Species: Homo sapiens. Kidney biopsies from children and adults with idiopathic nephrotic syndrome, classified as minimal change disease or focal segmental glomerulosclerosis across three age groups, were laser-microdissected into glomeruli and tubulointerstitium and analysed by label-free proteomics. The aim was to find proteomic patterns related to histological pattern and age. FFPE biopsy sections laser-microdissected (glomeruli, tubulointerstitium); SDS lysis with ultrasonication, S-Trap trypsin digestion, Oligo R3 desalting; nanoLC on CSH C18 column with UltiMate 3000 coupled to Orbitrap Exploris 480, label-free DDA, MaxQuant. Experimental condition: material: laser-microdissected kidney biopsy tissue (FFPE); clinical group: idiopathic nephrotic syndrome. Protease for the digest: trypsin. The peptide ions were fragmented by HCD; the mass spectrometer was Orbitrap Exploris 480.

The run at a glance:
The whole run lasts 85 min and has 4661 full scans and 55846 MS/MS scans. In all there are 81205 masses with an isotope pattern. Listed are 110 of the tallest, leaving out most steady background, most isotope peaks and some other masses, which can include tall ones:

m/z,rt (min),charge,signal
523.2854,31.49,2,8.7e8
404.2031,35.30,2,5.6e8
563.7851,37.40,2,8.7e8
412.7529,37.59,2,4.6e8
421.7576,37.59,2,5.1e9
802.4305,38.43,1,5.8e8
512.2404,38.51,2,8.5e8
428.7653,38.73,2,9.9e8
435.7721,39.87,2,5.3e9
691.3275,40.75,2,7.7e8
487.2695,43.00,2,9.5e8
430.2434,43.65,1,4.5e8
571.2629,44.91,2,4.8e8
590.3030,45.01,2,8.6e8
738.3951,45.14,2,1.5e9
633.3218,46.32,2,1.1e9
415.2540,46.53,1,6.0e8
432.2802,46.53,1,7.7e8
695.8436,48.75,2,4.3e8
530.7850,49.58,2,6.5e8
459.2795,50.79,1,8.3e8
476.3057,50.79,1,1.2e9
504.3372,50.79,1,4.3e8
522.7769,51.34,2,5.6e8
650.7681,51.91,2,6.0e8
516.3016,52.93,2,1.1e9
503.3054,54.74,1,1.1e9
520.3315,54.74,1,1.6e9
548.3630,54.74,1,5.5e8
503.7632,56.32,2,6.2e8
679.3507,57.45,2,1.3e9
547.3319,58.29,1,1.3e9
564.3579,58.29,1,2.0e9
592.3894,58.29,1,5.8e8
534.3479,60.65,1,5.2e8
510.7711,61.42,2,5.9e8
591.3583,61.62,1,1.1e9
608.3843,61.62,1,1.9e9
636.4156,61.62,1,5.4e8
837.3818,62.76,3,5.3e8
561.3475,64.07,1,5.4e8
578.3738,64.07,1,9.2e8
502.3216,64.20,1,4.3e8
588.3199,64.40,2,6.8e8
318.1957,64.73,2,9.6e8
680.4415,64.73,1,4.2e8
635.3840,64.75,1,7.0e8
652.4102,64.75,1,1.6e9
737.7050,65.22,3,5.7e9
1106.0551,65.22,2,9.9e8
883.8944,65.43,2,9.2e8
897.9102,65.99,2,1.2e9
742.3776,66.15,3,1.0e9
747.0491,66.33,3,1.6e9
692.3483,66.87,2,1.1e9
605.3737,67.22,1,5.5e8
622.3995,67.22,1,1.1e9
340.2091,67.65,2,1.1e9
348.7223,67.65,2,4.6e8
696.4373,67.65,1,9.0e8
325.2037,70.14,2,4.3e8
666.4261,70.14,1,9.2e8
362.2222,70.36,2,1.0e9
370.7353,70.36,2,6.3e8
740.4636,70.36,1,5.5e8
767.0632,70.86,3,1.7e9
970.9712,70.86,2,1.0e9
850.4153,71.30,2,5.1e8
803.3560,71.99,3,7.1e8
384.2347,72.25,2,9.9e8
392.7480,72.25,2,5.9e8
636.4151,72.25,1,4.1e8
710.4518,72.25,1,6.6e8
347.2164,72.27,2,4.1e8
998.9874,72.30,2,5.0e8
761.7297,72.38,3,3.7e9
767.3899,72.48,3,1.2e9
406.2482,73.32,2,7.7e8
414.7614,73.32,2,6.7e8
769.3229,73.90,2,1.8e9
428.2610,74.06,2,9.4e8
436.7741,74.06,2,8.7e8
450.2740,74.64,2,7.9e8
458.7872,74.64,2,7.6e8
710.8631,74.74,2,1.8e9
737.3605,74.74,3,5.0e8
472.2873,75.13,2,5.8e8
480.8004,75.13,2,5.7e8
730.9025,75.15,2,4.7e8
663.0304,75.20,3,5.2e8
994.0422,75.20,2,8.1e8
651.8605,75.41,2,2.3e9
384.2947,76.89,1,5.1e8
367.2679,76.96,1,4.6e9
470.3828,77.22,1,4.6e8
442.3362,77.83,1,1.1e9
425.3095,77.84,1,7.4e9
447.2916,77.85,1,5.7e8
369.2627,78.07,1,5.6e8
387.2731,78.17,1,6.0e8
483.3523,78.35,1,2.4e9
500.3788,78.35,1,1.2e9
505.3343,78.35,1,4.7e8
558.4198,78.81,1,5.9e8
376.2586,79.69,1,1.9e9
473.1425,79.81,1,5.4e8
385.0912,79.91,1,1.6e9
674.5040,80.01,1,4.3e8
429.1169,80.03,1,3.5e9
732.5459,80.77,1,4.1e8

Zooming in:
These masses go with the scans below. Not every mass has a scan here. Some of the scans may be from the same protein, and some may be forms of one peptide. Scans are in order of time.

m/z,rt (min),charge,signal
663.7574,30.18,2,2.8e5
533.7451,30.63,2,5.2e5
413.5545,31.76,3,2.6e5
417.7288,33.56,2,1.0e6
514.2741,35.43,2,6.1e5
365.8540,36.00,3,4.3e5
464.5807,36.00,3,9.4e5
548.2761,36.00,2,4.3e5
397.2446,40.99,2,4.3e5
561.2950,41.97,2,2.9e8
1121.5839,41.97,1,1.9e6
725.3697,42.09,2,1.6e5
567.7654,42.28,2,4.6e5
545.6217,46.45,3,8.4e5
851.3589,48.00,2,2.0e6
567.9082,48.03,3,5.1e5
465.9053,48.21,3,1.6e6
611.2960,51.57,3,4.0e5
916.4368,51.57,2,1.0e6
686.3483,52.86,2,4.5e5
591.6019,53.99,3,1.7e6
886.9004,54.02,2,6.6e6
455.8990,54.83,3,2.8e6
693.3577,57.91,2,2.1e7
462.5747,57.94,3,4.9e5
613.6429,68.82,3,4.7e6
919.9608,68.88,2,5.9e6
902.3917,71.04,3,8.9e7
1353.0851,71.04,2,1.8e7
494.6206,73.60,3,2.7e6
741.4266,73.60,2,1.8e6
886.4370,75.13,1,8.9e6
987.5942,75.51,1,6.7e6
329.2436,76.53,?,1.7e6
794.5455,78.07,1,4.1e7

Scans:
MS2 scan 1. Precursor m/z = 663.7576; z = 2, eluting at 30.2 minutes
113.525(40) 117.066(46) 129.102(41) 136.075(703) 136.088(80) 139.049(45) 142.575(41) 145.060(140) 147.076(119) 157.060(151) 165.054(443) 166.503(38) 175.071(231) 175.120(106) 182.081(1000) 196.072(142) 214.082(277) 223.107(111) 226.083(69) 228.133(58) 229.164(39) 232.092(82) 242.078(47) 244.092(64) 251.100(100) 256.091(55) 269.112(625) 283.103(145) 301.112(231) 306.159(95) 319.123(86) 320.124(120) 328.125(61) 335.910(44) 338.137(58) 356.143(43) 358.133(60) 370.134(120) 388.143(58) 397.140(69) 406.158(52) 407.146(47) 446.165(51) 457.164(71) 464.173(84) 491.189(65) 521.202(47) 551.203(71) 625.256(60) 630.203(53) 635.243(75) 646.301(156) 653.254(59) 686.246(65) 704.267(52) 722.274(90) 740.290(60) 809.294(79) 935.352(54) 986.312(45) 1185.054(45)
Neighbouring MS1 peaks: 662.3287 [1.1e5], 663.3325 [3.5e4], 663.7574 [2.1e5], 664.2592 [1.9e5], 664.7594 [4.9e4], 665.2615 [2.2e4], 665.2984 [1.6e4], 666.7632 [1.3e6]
What each peak is:
182.081 → y1
269.112 → y2
356.143 → y3
145.060 → b2
232.092 → b3
319.123 → b4
653.254 → b8
740.290 → b9
251.100 → y2-H2O
338.137 → y3-H2O
214.082 → b3-H2O
301.112 → b4-H2O
358.133 → b5-H2O
635.243 → b8-H2O
722.274 → b9-H2O
809.294 → b10-H2O
117.066 → a2
625.256 → a8
147.076 → int(SS-CO)
157.060 → int(SS-H2O)
175.071 → int(SS)
136.075 → immonium Y
Top candidate: GSSSGGGYSSGSSSY, confident, 99%
Protein: Keratin, type II cytoskeletal 2 epidermal (KRT2, P35908) (or a close relative), a common contaminant

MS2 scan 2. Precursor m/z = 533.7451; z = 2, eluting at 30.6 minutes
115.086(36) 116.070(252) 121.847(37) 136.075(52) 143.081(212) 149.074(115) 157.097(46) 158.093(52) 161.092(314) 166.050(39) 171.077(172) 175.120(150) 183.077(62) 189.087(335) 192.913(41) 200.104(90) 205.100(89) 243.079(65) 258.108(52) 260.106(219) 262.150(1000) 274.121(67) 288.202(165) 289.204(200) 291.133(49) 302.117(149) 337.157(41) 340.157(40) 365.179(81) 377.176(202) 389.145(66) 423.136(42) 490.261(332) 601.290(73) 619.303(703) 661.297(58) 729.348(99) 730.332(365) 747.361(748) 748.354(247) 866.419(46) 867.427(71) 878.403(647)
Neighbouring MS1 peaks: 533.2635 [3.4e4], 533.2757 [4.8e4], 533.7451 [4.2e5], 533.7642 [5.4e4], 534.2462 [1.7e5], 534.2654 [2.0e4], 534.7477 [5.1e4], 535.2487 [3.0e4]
What each peak is:
175.120 → y1
262.150 → y2
377.176 → y3
490.261 → y4
619.303 → y5
747.361 → y6
878.403 → y7
189.087 → b2
158.093 → y1-NH3
601.290 → y5-H2O
729.348 → y6-H2O
730.332 → y6-NH3
365.179 → y6-H2O^2
171.077 → b2-H2O
302.117 → b3-H2O
161.092 → a2
258.108 → int(QE)
260.106 → int(MQ)
Top candidate: STMQELN(+0.98)SR, confident, 99%
Protein: Keratin, type I cytoskeletal 9 (KRT9, P35527) (or a close relative), a common contaminant

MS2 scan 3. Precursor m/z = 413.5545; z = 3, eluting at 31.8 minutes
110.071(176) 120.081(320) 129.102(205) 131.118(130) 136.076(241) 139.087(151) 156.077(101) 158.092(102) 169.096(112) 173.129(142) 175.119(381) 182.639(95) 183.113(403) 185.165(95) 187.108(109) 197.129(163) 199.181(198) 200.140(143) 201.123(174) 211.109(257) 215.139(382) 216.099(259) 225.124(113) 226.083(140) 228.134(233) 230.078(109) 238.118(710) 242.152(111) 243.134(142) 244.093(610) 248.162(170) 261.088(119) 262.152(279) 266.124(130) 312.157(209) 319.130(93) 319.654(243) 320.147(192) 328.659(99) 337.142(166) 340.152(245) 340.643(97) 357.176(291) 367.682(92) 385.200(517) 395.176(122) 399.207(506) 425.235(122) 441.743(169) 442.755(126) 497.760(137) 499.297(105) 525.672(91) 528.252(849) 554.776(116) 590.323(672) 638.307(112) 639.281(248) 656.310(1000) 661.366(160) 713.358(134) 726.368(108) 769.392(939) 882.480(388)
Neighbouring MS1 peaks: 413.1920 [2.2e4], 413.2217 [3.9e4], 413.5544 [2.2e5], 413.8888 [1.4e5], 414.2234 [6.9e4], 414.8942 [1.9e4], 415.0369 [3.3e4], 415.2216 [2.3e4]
What each peak is:
175.119 → y1
262.152 → y2
399.207 → y3
528.252 → y4
656.310 → y5
328.659 → y5^2
769.392 → y6
385.200 → y6^2
882.480 → y7
441.743 → y7^2
228.134 → b2
357.176 → b3
158.092 → y1-NH3
638.307 → y5-H2O
639.281 → y5-NH3
319.654 → y5-H2O^2
320.147 → y5-NH3^2
554.776 → y9-NH3^2
211.109 → b2-NH3
340.152 → b3-NH3
200.140 → a2
215.139 → int(EL-CO)
216.099 → int(NE-CO)
225.124 → int(EL-H2O)
226.083 → int(NE-H2O)
242.152 → int(LQ)
243.134 → int(EL)
244.093 → int(NE)
110.071 → immonium H
Top candidate: LNELLQEHSR, confident, 99%
Protein: Solute carrier family 12 member 1 (SLC12A1, Q13621)

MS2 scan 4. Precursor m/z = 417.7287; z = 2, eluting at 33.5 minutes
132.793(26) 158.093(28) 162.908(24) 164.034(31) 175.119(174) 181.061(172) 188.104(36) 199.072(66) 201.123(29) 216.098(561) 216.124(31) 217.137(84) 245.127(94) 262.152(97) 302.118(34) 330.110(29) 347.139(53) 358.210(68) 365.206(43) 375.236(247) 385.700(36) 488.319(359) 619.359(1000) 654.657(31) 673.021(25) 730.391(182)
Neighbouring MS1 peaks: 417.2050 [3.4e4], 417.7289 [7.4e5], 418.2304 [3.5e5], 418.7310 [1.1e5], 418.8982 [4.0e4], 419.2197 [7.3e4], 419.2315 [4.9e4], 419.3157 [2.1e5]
What each peak is:
175.119 → y1
262.152 → y2
375.236 → y3
488.319 → y4
619.359 → y5
216.098 → b2
347.139 → b3
158.093 → y1-NH3
245.127 → y2-NH3
358.210 → y3-NH3
730.391 → y6-NH3
365.206 → y6-H2O^2
199.072 → b2-NH3
330.110 → b3-NH3
188.104 → a2
201.123 → int(LS)
Top candidate: SQMLLSR, confident, 99%
Protein: Protein NipSnap homolog 1 (NIPSNAP1, Q9BPW8)

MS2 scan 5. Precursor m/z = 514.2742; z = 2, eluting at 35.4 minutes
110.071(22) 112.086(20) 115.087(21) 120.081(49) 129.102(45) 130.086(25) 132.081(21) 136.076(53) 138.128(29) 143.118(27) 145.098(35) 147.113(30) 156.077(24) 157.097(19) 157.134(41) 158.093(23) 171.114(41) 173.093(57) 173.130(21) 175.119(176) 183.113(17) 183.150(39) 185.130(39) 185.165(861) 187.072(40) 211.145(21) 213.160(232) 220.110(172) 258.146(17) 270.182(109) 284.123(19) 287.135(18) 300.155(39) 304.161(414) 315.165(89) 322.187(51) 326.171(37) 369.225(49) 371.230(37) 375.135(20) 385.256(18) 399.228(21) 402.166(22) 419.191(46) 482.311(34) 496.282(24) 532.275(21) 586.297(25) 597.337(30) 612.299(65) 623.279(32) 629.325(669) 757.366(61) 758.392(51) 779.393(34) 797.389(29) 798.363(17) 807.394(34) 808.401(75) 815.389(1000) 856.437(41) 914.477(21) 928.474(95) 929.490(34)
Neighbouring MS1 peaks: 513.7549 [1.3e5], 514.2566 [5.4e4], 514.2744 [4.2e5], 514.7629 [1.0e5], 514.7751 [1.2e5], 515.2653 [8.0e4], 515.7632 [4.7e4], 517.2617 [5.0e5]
What each peak is:
175.119 → y1
304.161 → y2
419.191 → y3
532.275 → y4
629.325 → y5
315.165 → y5^2
815.389 → y7
928.474 → y8
213.160 → b2
270.182 → b3
399.228 → b4
496.282 → b5
158.093 → y1-NH3
287.135 → y2-NH3
402.166 → y3-NH3
612.299 → y5-NH3
798.363 → y7-NH3
185.165 → a2
371.230 → a4
143.118 → int(IG-CO)
171.114 → int(IG)
183.150 → int(PI-CO)
187.072 → int(GE)
211.145 → int(PI)
284.123 → int(GEP)
300.155 → int(IGE)
326.171 → int(PID)
112.086 → immonium R-NH3
Top candidate: VIGEPIDER, confident, 99%
Protein: ATP synthase F(1) complex subunit beta, mitochondrial (ATP5F1B, P06576)

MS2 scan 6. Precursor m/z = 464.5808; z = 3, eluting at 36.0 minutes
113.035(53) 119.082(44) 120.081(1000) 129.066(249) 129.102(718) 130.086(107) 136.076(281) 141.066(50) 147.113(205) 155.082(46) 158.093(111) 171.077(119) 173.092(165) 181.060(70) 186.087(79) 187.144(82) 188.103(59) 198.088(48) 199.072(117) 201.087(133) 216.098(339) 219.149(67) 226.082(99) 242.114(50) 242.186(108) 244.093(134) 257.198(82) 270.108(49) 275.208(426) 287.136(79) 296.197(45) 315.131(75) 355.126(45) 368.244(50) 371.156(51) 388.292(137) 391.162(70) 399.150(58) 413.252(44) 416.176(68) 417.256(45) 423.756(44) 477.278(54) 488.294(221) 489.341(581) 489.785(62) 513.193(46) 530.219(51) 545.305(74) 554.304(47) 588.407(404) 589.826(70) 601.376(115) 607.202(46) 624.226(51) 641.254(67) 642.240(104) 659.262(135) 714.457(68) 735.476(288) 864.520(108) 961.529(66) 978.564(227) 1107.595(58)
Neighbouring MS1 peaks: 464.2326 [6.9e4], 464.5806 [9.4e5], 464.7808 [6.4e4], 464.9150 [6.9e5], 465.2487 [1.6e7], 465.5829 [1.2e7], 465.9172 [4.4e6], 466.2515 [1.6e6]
What each peak is:
417.256 → y3
488.294 → y4
601.376 → y5
714.457 → y6
158.093 → y1-NH3
413.252 → y7-NH3^2
477.278 → y8-H2O^2
136.076 → immonium Y
Top candidate: QEYEQLIAKNR, fairly confident, 90%
Protein: Keratin, type I cytoskeletal 9 (KRT9, P35527) (or a close relative), a common contaminant
Likely co-fragmented peptide: TNAENEFVTIKK [z=3] - y1 147.113, b2 216.098, y2 275.208, b3 287.136, y3 388.292, b4 416.176, y4 489.341, b5 530.219, y5 588.407, b6 659.262, y6 735.476, y7 864.520, y8 978.564

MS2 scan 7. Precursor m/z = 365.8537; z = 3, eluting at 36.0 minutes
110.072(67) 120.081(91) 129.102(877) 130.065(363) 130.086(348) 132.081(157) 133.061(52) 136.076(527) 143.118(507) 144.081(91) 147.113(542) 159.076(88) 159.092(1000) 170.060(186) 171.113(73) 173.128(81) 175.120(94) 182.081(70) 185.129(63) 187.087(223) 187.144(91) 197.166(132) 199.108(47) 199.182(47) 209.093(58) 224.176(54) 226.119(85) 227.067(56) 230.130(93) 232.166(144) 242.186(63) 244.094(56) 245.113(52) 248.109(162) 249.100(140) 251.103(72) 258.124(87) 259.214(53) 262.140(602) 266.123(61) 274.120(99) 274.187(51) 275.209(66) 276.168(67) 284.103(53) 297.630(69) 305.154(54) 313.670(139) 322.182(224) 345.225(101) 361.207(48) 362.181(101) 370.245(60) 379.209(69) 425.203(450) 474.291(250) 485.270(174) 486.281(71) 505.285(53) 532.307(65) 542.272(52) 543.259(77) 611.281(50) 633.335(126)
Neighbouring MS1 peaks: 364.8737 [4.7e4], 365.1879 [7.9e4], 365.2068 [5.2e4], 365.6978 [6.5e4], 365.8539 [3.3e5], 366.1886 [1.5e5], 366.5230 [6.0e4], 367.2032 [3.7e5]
What each peak is:
147.113 → y1
262.140 → y2
425.203 → y3
611.281 → y4
242.186 → b2
370.245 → b3
485.270 → b4
129.102 → y1-H2O
130.086 → y1-NH3
245.113 → y2-NH3
297.630 → y4-NH3^2
224.176 → b2-H2O
543.259 → int(IQDW)
136.076 → immonium Y
159.092 → immonium W
Top candidate: KIQDWYDK, confident, 99%
Protein: Keratin, type I cytoskeletal 9 (KRT9, P35527) (or a close relative), a common contaminant

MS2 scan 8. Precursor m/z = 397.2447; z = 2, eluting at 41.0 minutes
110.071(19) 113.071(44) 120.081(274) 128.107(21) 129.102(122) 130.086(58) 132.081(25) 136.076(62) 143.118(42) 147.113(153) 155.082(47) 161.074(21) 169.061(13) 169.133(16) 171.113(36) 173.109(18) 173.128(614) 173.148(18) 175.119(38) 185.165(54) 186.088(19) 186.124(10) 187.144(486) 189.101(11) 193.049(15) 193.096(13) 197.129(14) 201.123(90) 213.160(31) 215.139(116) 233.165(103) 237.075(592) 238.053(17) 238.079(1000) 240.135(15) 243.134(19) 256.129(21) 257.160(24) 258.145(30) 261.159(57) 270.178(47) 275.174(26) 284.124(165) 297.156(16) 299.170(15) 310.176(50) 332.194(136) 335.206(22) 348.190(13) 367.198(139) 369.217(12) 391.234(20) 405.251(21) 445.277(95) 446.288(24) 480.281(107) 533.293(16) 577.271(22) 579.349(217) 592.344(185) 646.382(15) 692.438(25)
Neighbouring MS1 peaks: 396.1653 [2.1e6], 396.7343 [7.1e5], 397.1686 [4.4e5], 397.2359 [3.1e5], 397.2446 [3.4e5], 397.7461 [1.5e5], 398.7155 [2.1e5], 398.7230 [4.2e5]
What each peak is:
147.113 → y1
310.176 → y2
367.198 → y3
480.281 → y4
579.349 → y5
692.438 → y6
215.139 → b2
129.102 → y1-H2O
130.086 → y1-NH3
197.129 → b2-H2O
187.144 → a2
136.076 → immonium Y
Top candidate: TLVIGYK, confident, 99%
Protein: Solute carrier family 12 member 1 (SLC12A1, Q13621)

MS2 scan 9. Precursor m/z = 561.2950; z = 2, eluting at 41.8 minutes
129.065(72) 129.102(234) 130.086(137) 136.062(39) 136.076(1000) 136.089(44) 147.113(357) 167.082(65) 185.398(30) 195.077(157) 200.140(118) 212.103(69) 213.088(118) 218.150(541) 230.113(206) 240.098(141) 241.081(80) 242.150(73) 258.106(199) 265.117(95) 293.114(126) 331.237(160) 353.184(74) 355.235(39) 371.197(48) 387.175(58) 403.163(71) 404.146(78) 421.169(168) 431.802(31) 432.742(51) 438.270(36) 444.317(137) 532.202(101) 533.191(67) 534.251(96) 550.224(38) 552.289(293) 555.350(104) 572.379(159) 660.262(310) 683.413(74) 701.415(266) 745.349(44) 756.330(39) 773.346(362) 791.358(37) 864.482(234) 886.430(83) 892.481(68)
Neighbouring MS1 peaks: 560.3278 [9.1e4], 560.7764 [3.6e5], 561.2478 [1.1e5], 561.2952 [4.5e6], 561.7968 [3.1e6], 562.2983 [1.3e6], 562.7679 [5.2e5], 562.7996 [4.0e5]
Relative to scan 6, the neutral mass is about 270.15 Da lighter. Shifted by that mass: scan 6's y3 to 147.113 (y1 here), y4 to 218.150 (y2 here), y5 to 331.237 (y3 here), y6 to 444.317 (y4 here).
What each peak is:
147.113 → y1
218.150 → y2
331.237 → y3
444.317 → y4
572.379 → y5
701.415 → y6
864.482 → y7
432.742 → y7^2
258.106 → b2
421.169 → b3
550.224 → b4
791.358 → b6
129.102 → y1-H2O
130.086 → y1-NH3
200.140 → y2-H2O
555.350 → y5-NH3
683.413 → y6-H2O
240.098 → b2-H2O
241.081 → b2-NH3
403.163 → b3-H2O
404.146 → b3-NH3
532.202 → b4-H2O
533.191 → b4-NH3
660.262 → b5-H2O
773.346 → b6-H2O
886.430 → b7-H2O
230.113 → a2
552.289 → precursor-H2O^2
242.150 → int(QL)
265.117 → int(EY-CO)
293.114 → int(EY)
355.235 → int(QLI)
136.076 → immonium Y
Top candidate: QEYEQLIAK, confident, 99%
Protein: Keratin, type I cytoskeletal 9 (KRT9, P35527) (or a close relative), a common contaminant

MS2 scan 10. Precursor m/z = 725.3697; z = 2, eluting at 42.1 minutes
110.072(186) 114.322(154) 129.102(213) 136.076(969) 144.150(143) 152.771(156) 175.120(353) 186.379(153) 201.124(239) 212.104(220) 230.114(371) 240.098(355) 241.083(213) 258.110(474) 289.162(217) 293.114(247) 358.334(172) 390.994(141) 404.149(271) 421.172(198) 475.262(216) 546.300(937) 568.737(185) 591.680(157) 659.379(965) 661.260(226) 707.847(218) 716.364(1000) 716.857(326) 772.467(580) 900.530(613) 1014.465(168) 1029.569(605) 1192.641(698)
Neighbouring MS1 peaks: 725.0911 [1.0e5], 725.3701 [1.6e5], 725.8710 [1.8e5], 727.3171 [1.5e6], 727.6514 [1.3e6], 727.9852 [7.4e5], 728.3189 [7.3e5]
Compared with scan 6, this peptide measures about 58.00 Da heavier. Shifted by that mass: scan 6's y3 to 475.262, y4 to 546.300, y5 to 659.379, y6 to 772.467.
What each peak is:
175.120 → y1
289.162 → y2
475.262 → y3
546.300 → y4
659.379 → y5
772.467 → y6
900.530 → y7
1029.569 → y8
1192.641 → y9
258.110 → b2
421.172 → b3
240.098 → b2-H2O
241.083 → b2-NH3
404.149 → b3-NH3
230.114 → a2
716.364 → precursor-H2O^2
716.857 → precursor-NH3^2
293.114 → int(EY)
136.076 → immonium Y
Top candidate: QEYEQLIAK(+58.01)NR, leaning, 75%
Protein: Keratin, type I cytoskeletal 9 (KRT9, P35527) (or a close relative), a common contaminant, if the peptide is right

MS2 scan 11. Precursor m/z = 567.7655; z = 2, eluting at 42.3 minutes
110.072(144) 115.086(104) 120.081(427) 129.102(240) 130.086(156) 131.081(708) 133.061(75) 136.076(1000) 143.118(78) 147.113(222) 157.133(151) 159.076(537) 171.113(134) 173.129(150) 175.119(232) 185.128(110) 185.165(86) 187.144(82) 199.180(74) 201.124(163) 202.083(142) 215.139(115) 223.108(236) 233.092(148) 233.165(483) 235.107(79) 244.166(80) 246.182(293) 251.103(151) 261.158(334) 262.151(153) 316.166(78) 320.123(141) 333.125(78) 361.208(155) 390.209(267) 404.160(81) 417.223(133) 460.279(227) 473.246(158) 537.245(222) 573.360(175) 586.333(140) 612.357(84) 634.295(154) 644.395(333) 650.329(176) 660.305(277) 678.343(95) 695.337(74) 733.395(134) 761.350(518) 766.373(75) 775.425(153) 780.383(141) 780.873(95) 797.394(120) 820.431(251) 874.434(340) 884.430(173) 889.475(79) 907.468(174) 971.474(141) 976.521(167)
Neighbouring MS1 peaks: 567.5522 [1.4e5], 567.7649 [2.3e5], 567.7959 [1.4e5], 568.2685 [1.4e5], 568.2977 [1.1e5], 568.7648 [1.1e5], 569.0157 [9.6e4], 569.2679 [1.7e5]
What each peak is:
175.119 → y1
262.151 → y2
390.209 → y4
537.245 → y5
650.329 → y6
797.394 → y7
884.430 → y8
251.103 → b2
473.246 → y5-CH4SO
586.333 → y6-CH4SO
733.395 → y7-CH4SO
820.431 → y8-CH4SO
907.468 → y9-CH4SO
233.092 → b2-H2O
320.123 → b3-H2O
223.108 → a2
120.081 → immonium F
136.076 → immonium Y
Top candidate: YSSFLM(+15.99)GASR, confident, 99%
Protein: Sodium-dependent phosphate transport protein 4 (SLC17A3, O00476)

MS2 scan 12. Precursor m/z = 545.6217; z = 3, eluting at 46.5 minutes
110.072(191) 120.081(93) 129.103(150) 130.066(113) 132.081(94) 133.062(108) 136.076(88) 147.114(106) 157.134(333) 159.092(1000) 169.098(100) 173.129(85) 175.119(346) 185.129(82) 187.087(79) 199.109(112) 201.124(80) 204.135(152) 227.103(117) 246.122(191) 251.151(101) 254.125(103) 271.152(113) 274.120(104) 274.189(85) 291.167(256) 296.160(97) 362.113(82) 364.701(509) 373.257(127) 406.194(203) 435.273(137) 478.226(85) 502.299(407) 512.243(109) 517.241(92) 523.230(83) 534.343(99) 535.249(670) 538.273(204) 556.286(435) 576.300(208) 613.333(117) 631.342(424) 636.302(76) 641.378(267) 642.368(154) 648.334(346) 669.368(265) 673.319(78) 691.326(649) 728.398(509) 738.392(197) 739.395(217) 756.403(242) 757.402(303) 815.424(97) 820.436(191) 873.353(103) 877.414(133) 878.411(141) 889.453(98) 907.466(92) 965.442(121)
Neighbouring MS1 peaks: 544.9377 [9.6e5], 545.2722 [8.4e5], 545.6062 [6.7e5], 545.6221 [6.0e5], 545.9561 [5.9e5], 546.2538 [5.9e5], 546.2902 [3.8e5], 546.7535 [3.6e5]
What each peak is:
175.119 → y1
274.189 → y2
373.257 → y3
502.299 → y4
631.342 → y5
728.398 → y6
364.701 → y6^2
815.424 → y7
185.129 → b2
435.273 → b4
534.343 → b5
820.436 → b8
907.466 → b9
613.333 → y5-H2O
889.453 → b9-H2O
157.134 → a2
110.072 → immonium H
Top candidate: AIIHVNGDSPEEVVR, confident, 99%
Protein: 2-oxoadipate dehydrogenase complex component E1 (DHTKD1, Q96HY7)

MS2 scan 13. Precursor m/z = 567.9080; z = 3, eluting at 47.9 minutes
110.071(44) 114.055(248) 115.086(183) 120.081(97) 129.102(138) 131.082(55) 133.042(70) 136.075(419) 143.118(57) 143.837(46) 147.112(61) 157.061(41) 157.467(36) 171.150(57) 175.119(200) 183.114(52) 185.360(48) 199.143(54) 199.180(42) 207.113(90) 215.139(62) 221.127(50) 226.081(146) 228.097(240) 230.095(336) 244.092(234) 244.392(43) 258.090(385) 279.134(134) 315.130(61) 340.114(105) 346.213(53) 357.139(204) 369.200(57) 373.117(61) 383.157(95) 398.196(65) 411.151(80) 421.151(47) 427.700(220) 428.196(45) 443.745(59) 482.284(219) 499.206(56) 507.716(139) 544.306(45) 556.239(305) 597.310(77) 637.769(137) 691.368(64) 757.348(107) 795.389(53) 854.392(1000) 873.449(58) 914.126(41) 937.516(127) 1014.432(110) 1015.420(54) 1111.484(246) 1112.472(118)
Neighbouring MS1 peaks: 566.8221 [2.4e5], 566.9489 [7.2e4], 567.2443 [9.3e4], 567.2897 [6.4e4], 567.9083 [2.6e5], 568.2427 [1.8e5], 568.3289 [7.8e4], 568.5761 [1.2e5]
What each peak is:
175.119 → y1
369.200 → y3
482.284 → y4
597.310 → y5
757.348 → y6
854.392 → y7
427.700 → y7^2
1014.432 → y8
507.716 → y8^2
1111.484 → y9
556.239 → y9^2
637.769 → y10^2
114.055 → b1
228.097 → b2
357.139 → b3
499.206 → y8-NH3^2
340.114 → b3-NH3
411.151 → b4-NH3
226.081 → int(NE-H2O)
230.095 → int(PC(+57.02)-CO)
244.092 → int(NE)
258.090 → int(PC(+57.02))
315.130 → int(NEA)
373.117 → int(PC(+57.02)D)
421.151 → int(YPC(+57.02))
110.071 → immonium H
133.042 → immonium C(cam)
136.075 → immonium Y
Top candidate: (+42.01)-ANEAYPC(+57.02)PC(+57.02)DIGHR, confident, 99%
Protein: Carboxymethylenebutenolidase homolog (CMBL, Q96DG6)

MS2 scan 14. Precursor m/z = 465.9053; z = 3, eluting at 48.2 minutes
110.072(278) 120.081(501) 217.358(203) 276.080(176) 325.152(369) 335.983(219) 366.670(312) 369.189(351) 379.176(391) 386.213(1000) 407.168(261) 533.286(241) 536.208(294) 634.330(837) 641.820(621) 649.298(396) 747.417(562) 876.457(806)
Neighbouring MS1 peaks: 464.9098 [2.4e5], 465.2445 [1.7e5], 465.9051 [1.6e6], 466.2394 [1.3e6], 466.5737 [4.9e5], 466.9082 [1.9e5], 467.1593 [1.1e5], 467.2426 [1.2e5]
What each peak is:
386.213 → y3
533.286 → y4
634.330 → y5
747.417 → y6
876.457 → y7
641.820 → y11^2
649.298 → b6
325.152 → b6^2
369.189 → y3-NH3
407.168 → int(PDGH)
536.208 → int(PDGHE)
110.072 → immonium H
120.081 → immonium F
Top candidate: LPDGHELTFPNR, confident, 99%
Protein: Galectin-2 (LGALS2, P05162)

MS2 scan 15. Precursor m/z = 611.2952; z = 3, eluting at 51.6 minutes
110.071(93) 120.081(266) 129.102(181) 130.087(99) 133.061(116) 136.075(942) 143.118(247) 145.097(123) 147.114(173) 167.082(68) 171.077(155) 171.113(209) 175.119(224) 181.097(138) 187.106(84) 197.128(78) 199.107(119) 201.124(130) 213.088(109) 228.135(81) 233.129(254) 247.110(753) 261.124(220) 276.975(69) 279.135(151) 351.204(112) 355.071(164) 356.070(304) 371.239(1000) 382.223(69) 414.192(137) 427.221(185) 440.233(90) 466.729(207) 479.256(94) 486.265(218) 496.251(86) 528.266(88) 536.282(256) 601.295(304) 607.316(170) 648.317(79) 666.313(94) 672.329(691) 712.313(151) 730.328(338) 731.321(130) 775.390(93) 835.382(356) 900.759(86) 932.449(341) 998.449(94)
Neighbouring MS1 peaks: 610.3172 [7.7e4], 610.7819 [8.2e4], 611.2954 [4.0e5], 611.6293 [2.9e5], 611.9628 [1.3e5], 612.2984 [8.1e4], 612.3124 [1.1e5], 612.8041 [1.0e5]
What each peak is:
175.119 → y1
371.239 → y3
486.265 → y4
601.295 → y5
672.329 → y6
835.382 → y7
932.449 → y8
466.729 → y8^2
171.113 → b2
351.204 → b4-H2O
143.118 → a2
181.097 → int(PT-H2O)
197.128 → int(PV)
199.107 → int(PT)
201.124 → int(TV)
213.088 → int(DP)
233.129 → int(PY-CO)
261.124 → int(PY)
427.221 → int(PTVE)
528.266 → int(PTVET)
136.075 → immonium Y
Top candidate: VAPTVETSDPYADDPVR, confident, 99%
Protein: Sulfite oxidase, mitochondrial (SUOX, P51687)

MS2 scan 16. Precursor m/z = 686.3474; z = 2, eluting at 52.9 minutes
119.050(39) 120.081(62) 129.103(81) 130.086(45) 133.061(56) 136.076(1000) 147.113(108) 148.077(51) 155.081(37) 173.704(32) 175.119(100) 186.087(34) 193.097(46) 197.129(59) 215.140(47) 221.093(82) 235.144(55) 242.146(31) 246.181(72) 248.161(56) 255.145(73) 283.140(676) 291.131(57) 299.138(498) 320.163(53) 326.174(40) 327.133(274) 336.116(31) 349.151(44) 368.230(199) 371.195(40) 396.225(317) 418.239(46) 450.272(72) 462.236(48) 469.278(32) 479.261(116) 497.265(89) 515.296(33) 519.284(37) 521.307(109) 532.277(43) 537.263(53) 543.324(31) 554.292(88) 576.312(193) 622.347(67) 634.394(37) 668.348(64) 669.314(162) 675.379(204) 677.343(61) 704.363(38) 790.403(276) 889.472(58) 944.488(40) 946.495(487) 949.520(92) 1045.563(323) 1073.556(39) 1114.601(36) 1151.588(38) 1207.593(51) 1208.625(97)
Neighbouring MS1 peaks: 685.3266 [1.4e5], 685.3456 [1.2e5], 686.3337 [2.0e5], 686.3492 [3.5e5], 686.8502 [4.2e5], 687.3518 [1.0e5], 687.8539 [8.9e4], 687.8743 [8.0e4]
What each peak is:
175.119 → y1
418.239 → y4
519.284 → y5
576.312 → y6
675.379 → y7
790.403 → y8
889.472 → y9
946.495 → y10
1045.563 → y11
1208.625 → y12
327.133 → b2
299.138 → a2
677.343 → precursor-H2O^2
136.076 → immonium Y
Top candidate: YYVGVDVGTGSVR, confident, 99%
Protein: FGGY carbohydrate kinase domain-containing protein (FGGY, Q96C11)
Likely co-fragmented peptide: YGDSGEQIAGFVK [z=2] - y1 147.113, b2 221.093, y2 246.181, b3 336.116, y4 450.272, y5 521.307, y6 634.394, y12 1207.593

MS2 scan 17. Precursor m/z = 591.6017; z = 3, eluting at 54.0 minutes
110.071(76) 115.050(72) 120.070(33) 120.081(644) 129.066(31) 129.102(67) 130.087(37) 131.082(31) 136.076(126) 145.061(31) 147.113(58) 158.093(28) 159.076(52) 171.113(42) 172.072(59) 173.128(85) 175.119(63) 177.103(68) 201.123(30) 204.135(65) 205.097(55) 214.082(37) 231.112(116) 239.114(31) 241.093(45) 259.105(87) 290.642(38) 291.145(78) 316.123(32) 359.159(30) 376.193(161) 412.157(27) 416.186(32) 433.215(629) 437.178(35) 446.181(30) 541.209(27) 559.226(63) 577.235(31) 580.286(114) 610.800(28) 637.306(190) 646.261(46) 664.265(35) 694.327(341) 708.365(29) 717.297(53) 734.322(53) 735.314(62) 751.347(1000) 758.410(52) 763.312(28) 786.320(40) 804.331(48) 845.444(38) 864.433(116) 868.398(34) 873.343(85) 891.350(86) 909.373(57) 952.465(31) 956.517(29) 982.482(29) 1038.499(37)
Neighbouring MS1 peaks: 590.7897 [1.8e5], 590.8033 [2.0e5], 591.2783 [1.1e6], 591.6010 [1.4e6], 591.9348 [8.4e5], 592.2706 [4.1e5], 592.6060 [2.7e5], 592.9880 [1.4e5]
What each peak is:
175.119 → y1
376.193 → y4
433.215 → y5
580.286 → y6
290.642 → y6^2
637.306 → y7
694.327 → y8
751.347 → y9
864.433 → y10
1038.499 → y12
115.050 → b2
172.072 → b3
259.105 → b4
316.123 → b5
577.235 → b8
664.265 → b9
735.314 → b10
909.373 → b12
158.093 → y1-NH3
416.186 → y5-NH3
734.322 → y9-NH3
241.093 → b4-H2O
412.157 → b7-H2O
559.226 → b8-H2O
646.261 → b9-H2O
717.297 → b10-H2O
804.331 → b11-H2O
891.350 → b12-H2O
131.082 → int(SA-CO)
145.061 → int(GS)
159.076 → int(SA)
171.113 → int(LG)
173.128 → int(SL-CO)
177.103 → int(GF-CO)
201.123 → int(SL)
205.097 → int(GF)
120.081 → immonium F
Top candidate: GGGSGGGFSASSLGGGFGGGSR, confident, 99%
Protein: Keratin, type I cytoskeletal 9 (KRT9, P35527) (or a close relative), a common contaminant

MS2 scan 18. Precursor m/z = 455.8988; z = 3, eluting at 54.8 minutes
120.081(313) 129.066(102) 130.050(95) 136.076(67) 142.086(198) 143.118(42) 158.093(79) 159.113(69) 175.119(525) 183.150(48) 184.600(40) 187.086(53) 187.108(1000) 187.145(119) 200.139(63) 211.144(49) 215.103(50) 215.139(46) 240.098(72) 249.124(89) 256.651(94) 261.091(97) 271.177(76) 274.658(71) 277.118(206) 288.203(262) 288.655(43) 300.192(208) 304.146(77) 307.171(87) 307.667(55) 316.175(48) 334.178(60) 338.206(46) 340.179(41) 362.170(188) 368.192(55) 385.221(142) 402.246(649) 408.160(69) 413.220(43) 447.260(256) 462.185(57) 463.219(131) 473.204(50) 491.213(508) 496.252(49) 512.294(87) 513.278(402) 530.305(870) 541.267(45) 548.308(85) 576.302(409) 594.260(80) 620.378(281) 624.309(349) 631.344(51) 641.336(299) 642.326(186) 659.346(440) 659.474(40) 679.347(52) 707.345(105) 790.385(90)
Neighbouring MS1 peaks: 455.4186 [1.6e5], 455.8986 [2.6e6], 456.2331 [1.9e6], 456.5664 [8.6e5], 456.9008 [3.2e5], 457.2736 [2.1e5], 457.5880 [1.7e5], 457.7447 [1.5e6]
What each peak is:
175.119 → y1
288.203 → y2
402.246 → y3
530.305 → y4
659.346 → y5
790.385 → y6
300.192 → b2
447.260 → b3
576.302 → b4
288.655 → b4^2
707.345 → b5
158.093 → y1-NH3
271.177 → y2-NH3
385.221 → y3-NH3
512.294 → y4-H2O
513.278 → y4-NH3
641.336 → y5-H2O
642.326 → y5-NH3
142.086 → b2-NH3^2
548.308 → a4
679.347 → a5
249.124 → int(FE-CO)
261.091 → int(EM)
277.118 → int(FE)
334.178 → int(K(+58.01)F)
408.160 → int(FEM)
463.219 → int(K(+58.01)FE)
594.260 → int(K(+58.01)FEM)
120.081 → immonium F
Top candidate: IK(+58.01)FEMEQNLR, leaning, 70%
Protein: Keratin, type I cytoskeletal 9 (KRT9, P35527) (or a close relative), a common contaminant, if the peptide is right

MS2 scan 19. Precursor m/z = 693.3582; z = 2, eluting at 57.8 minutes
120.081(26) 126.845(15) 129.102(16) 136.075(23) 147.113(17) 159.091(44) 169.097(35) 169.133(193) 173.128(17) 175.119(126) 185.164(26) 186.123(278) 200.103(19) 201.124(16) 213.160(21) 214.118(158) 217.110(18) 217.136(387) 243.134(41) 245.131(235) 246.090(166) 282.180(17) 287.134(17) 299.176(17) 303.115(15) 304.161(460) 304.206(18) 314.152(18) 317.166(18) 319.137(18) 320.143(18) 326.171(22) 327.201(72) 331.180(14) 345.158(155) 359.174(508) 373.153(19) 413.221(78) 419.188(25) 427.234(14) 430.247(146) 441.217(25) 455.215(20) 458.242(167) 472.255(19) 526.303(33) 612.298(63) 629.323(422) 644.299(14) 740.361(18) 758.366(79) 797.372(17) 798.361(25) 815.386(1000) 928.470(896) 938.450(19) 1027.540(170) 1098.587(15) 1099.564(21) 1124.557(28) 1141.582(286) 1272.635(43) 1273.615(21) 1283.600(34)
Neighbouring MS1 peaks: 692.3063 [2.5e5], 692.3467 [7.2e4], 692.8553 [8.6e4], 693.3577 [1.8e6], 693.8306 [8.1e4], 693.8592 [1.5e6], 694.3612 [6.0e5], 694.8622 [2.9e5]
Against scan 5, the neutral mass is about 358.17 Da heavier. Recurring here: that scan's y1, y2, y3, y5, y7 and y8.
What each peak is:
175.119 → y1
304.161 → y2
419.188 → y3
629.323 → y5
758.366 → y6
815.386 → y7
928.470 → y8
1027.540 → y9
1141.582 → y10
245.131 → b2
359.174 → b3
458.242 → b4
287.134 → y2-NH3
612.298 → y5-NH3
797.372 → y7-H2O
798.361 → y7-NH3
1124.557 → y10-NH3
441.217 → b4-NH3
740.361 → b7-NH3
217.136 → a2
331.180 → a3
430.247 → a4
185.164 → int(VI-CO)
186.123 → int(NV-CO)
213.160 → int(VI)
214.118 → int(NV)
246.090 → int(MN)
326.171 → int(PID)
327.201 → int(NVI)
345.158 → int(MNV)
455.215 → int(EPID)
Top candidate: IMNVIGEPIDER, confident, 99%
Protein: ATP synthase F(1) complex subunit beta, mitochondrial (ATP5F1B, P06576)

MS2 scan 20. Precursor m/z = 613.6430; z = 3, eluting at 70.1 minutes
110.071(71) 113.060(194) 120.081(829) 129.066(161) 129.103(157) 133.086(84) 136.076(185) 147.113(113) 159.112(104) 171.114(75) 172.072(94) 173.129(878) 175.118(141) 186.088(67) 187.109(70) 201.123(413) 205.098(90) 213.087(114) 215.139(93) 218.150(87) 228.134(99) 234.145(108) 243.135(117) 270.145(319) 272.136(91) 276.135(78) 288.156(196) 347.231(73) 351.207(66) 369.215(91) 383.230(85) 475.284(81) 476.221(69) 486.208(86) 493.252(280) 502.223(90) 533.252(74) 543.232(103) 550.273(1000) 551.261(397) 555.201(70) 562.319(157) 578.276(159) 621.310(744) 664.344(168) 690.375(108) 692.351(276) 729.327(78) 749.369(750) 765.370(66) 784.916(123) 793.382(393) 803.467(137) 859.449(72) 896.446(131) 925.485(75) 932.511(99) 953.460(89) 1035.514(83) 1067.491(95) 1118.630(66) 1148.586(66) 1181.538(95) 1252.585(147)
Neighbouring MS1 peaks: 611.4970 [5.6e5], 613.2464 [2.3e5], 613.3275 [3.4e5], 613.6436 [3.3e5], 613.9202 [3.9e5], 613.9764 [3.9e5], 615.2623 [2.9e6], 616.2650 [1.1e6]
What each peak is:
175.118 → y1
493.252 → y5
550.273 → y6
621.310 → y7
692.351 → y8
749.369 → y9
896.446 → y10
953.460 → y11
1067.491 → y13
1181.538 → y15
1252.585 → y16
201.123 → b2
288.156 → b3
272.136 → y3-NH3
476.221 → y5-NH3
533.252 → y6-NH3
270.145 → b3-H2O
383.230 → b4-H2O
925.485 → b12-H2O
173.129 → a2
129.066 → int(AG)
159.112 → int(SV-CO)
171.114 → int(VA)
172.072 → int(GGG)
186.088 → int(AGG)
187.109 → int(SV)
205.098 → int(GF)
228.134 → int(VAG)
276.135 → int(FGA)
120.081 → immonium F
Top candidate: SISISVAGGGGGFGAAGGFGGR, confident, 99%
Protein: Keratin, type II cytoskeletal 2 epidermal (KRT2, P35908) (or a close relative), a common contaminant

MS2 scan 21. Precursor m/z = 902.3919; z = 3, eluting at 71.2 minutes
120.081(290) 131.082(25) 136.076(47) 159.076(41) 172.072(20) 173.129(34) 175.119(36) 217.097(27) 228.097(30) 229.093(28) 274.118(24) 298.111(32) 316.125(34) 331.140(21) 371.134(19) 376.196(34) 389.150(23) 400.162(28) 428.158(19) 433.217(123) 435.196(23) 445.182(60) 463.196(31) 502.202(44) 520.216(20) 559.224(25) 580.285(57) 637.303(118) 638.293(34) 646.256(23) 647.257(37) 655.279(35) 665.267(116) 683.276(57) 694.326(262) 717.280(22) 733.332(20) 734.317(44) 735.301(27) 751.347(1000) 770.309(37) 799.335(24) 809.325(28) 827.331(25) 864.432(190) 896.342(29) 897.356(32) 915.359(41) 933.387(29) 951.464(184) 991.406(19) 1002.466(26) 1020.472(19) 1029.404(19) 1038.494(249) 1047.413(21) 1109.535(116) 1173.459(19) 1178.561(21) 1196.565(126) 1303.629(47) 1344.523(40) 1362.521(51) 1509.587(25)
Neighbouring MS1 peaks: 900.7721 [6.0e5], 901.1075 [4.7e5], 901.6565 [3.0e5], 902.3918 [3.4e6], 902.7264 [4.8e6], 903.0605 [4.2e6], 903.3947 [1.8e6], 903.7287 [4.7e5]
Compared with scan 17, this peptide measures about 932.37 Da heavier. Shared peaks include scan 17's y4, y5, y6, y7, y8, y9, y10 and y12. Shifted by that mass: that scan's b2 to 1047.413 (b12 here), b8 to 1509.587 (b18 here).
What each peak is:
175.119 → y1
376.196 → y4
433.217 → y5
580.285 → y6
637.303 → y7
694.326 → y8
751.347 → y9
864.432 → y10
951.464 → y11
1038.494 → y12
1109.535 → y13
1196.565 → y14
172.072 → b3
229.093 → b4
316.125 → b5
463.196 → b6
520.216 → b7
683.276 → b8
770.309 → b9
933.387 → b10
1047.413 → b12
1362.521 → b17
1509.587 → b18
733.332 → y9-H2O
734.317 → y9-NH3
1020.472 → y12-H2O
1178.561 → y14-H2O
298.111 → b5-H2O
445.182 → b6-H2O
502.202 → b7-H2O
665.267 → b8-H2O
915.359 → b10-H2O
1029.404 → b12-H2O
1173.459 → b14-H2O
1344.523 → b17-H2O
435.196 → a6
655.279 → a8
131.082 → int(SA-CO)
159.076 → int(SA)
120.081 → immonium F
136.076 → immonium Y
Top candidate: GGGGSFGYSYGGGSGGGFSASSLGGGFGGGSR, confident, 99%
Protein: Keratin, type I cytoskeletal 9 (KRT9, P35527) (or a close relative), a common contaminant

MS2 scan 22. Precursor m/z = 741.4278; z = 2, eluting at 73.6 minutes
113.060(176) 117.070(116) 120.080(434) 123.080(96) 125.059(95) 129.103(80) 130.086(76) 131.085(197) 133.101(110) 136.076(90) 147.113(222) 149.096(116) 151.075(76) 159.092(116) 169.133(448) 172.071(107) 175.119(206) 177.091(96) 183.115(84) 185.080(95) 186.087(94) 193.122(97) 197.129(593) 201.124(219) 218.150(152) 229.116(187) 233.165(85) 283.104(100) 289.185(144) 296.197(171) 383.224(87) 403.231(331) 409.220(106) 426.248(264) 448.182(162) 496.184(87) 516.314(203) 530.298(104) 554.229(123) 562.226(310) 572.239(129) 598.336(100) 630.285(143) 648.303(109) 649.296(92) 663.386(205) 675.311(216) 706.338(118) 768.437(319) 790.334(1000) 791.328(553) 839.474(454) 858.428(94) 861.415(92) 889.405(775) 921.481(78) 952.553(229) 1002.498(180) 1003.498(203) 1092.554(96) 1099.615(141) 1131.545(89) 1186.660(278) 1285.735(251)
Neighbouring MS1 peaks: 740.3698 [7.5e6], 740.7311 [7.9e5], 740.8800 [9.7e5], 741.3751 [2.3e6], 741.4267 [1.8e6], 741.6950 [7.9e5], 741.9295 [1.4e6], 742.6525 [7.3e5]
What each peak is:
175.119 → y1
426.248 → y4
598.336 → y6
768.437 → y8
839.474 → y9
952.553 → y10
1186.660 → y12
1285.735 → y13
197.129 → b2
296.197 → b3
530.298 → b5
409.220 → y4-NH3
169.133 → a2
120.080 → immonium F
Top candidate: PVVSFIAGLTAPPGR, confident, 99%
Protein: Succinate--CoA ligase [ADP/GDP-forming] subunit alpha, mitochondrial (SUCLG1, P53597)

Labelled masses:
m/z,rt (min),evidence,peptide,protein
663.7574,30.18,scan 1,GSSSGGGYSSGSSSY,"KRT2 (or a close relative), a contaminant"
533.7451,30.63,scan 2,STMQELN(+0.98)SR,"KRT9 (or a close relative), a contaminant"
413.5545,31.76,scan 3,LNELLQEHSR,SLC12A1
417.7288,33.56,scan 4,SQMLLSR,NIPSNAP1
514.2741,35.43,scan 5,VIGEPIDER,ATP5F1B
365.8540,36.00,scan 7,KIQDWYDK,"KRT9 (or a close relative), a contaminant"
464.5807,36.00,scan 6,QEYEQLIAKNR,"KRT9 (or a close relative), a contaminant"
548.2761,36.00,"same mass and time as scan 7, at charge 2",KIQDWYDK,"KRT9 (or a close relative), a contaminant"
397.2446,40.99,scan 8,TLVIGYK,SLC12A1
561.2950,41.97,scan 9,QEYEQLIAK,"KRT9 (or a close relative), a contaminant"
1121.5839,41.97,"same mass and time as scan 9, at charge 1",QEYEQLIAK,"KRT9 (or a close relative), a contaminant"
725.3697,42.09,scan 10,QEYEQLIAK(+58.01)NR (uncertain),"KRT9 (or a close relative), a contaminant, if the peptide is right"
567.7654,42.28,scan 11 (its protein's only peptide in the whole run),YSSFLM(+15.99)GASR,SLC17A3 (rests on one peptide)
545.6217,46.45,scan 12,AIIHVNGDSPEEVVR,DHTKD1
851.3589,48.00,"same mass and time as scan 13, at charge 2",(+42.01)-ANEAYPC(+57.02)PC(+57.02)DIGHR,CMBL
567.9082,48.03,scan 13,(+42.01)-ANEAYPC(+57.02)PC(+57.02)DIGHR,CMBL
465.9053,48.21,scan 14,LPDGHELTFPNR,LGALS2
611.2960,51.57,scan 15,VAPTVETSDPYADDPVR,SUOX
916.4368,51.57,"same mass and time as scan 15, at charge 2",VAPTVETSDPYADDPVR,SUOX
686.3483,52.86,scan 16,YYVGVDVGTGSVR,FGGY
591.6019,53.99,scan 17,GGGSGGGFSASSLGGGFGGGSR,"KRT9 (or a close relative), a contaminant"
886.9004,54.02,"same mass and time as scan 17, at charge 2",GGGSGGGFSASSLGGGFGGGSR,"KRT9 (or a close relative), a contaminant"
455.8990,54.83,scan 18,IK(+58.01)FEMEQNLR (uncertain),"KRT9 (or a close relative), a contaminant, if the peptide is right"
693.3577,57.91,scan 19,IMNVIGEPIDER,ATP5F1B
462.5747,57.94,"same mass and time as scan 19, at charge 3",IMNVIGEPIDER,ATP5F1B
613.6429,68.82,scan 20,SISISVAGGGGGFGAAGGFGGR,"KRT2 (or a close relative), a contaminant"
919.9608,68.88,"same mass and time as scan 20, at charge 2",SISISVAGGGGGFGAAGGFGGR,"KRT2 (or a close relative), a contaminant"
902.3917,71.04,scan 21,GGGGSFGYSYGGGSGGGFSASSLGGGFGGGSR,"KRT9 (or a close relative), a contaminant"
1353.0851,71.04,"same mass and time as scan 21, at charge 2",GGGGSFGYSYGGGSGGGFSASSLGGGFGGGSR,"KRT9 (or a close relative), a contaminant"
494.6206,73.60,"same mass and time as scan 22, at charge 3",PVVSFIAGLTAPPGR,SUCLG1
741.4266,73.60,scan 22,PVVSFIAGLTAPPGR,SUCLG1
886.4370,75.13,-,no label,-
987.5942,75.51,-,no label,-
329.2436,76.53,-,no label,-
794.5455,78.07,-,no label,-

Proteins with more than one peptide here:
- Scans 1 and 20: 2 peptides of Keratin, type II cytoskeletal 2 epidermal (KRT2, P35908), a common contaminant. These scans cover residues 71-92 and 525-539 of its 639 residues.
- Scans 2, 6, 7, 9, 17 and 21: 6 peptides of Keratin, type I cytoskeletal 9 (KRT9, P35527), a common contaminant. These scans cover residues 64-95, 155-163, 184-191 and 328-338 of its 623 residues. Scans 10 and 18 may belong here too.
- Scans 3 and 8: 2 peptides of Solute carrier family 12 member 1 (SLC12A1, Q13621). These scans cover residues 776-782 and 1039-1048 of its 1099 residues.
- Scans 5 and 19: 2 peptides of ATP synthase F(1) complex subunit beta, mitochondrial (ATP5F1B, P06576). These scans cover residues 144-155 of its 529 residues.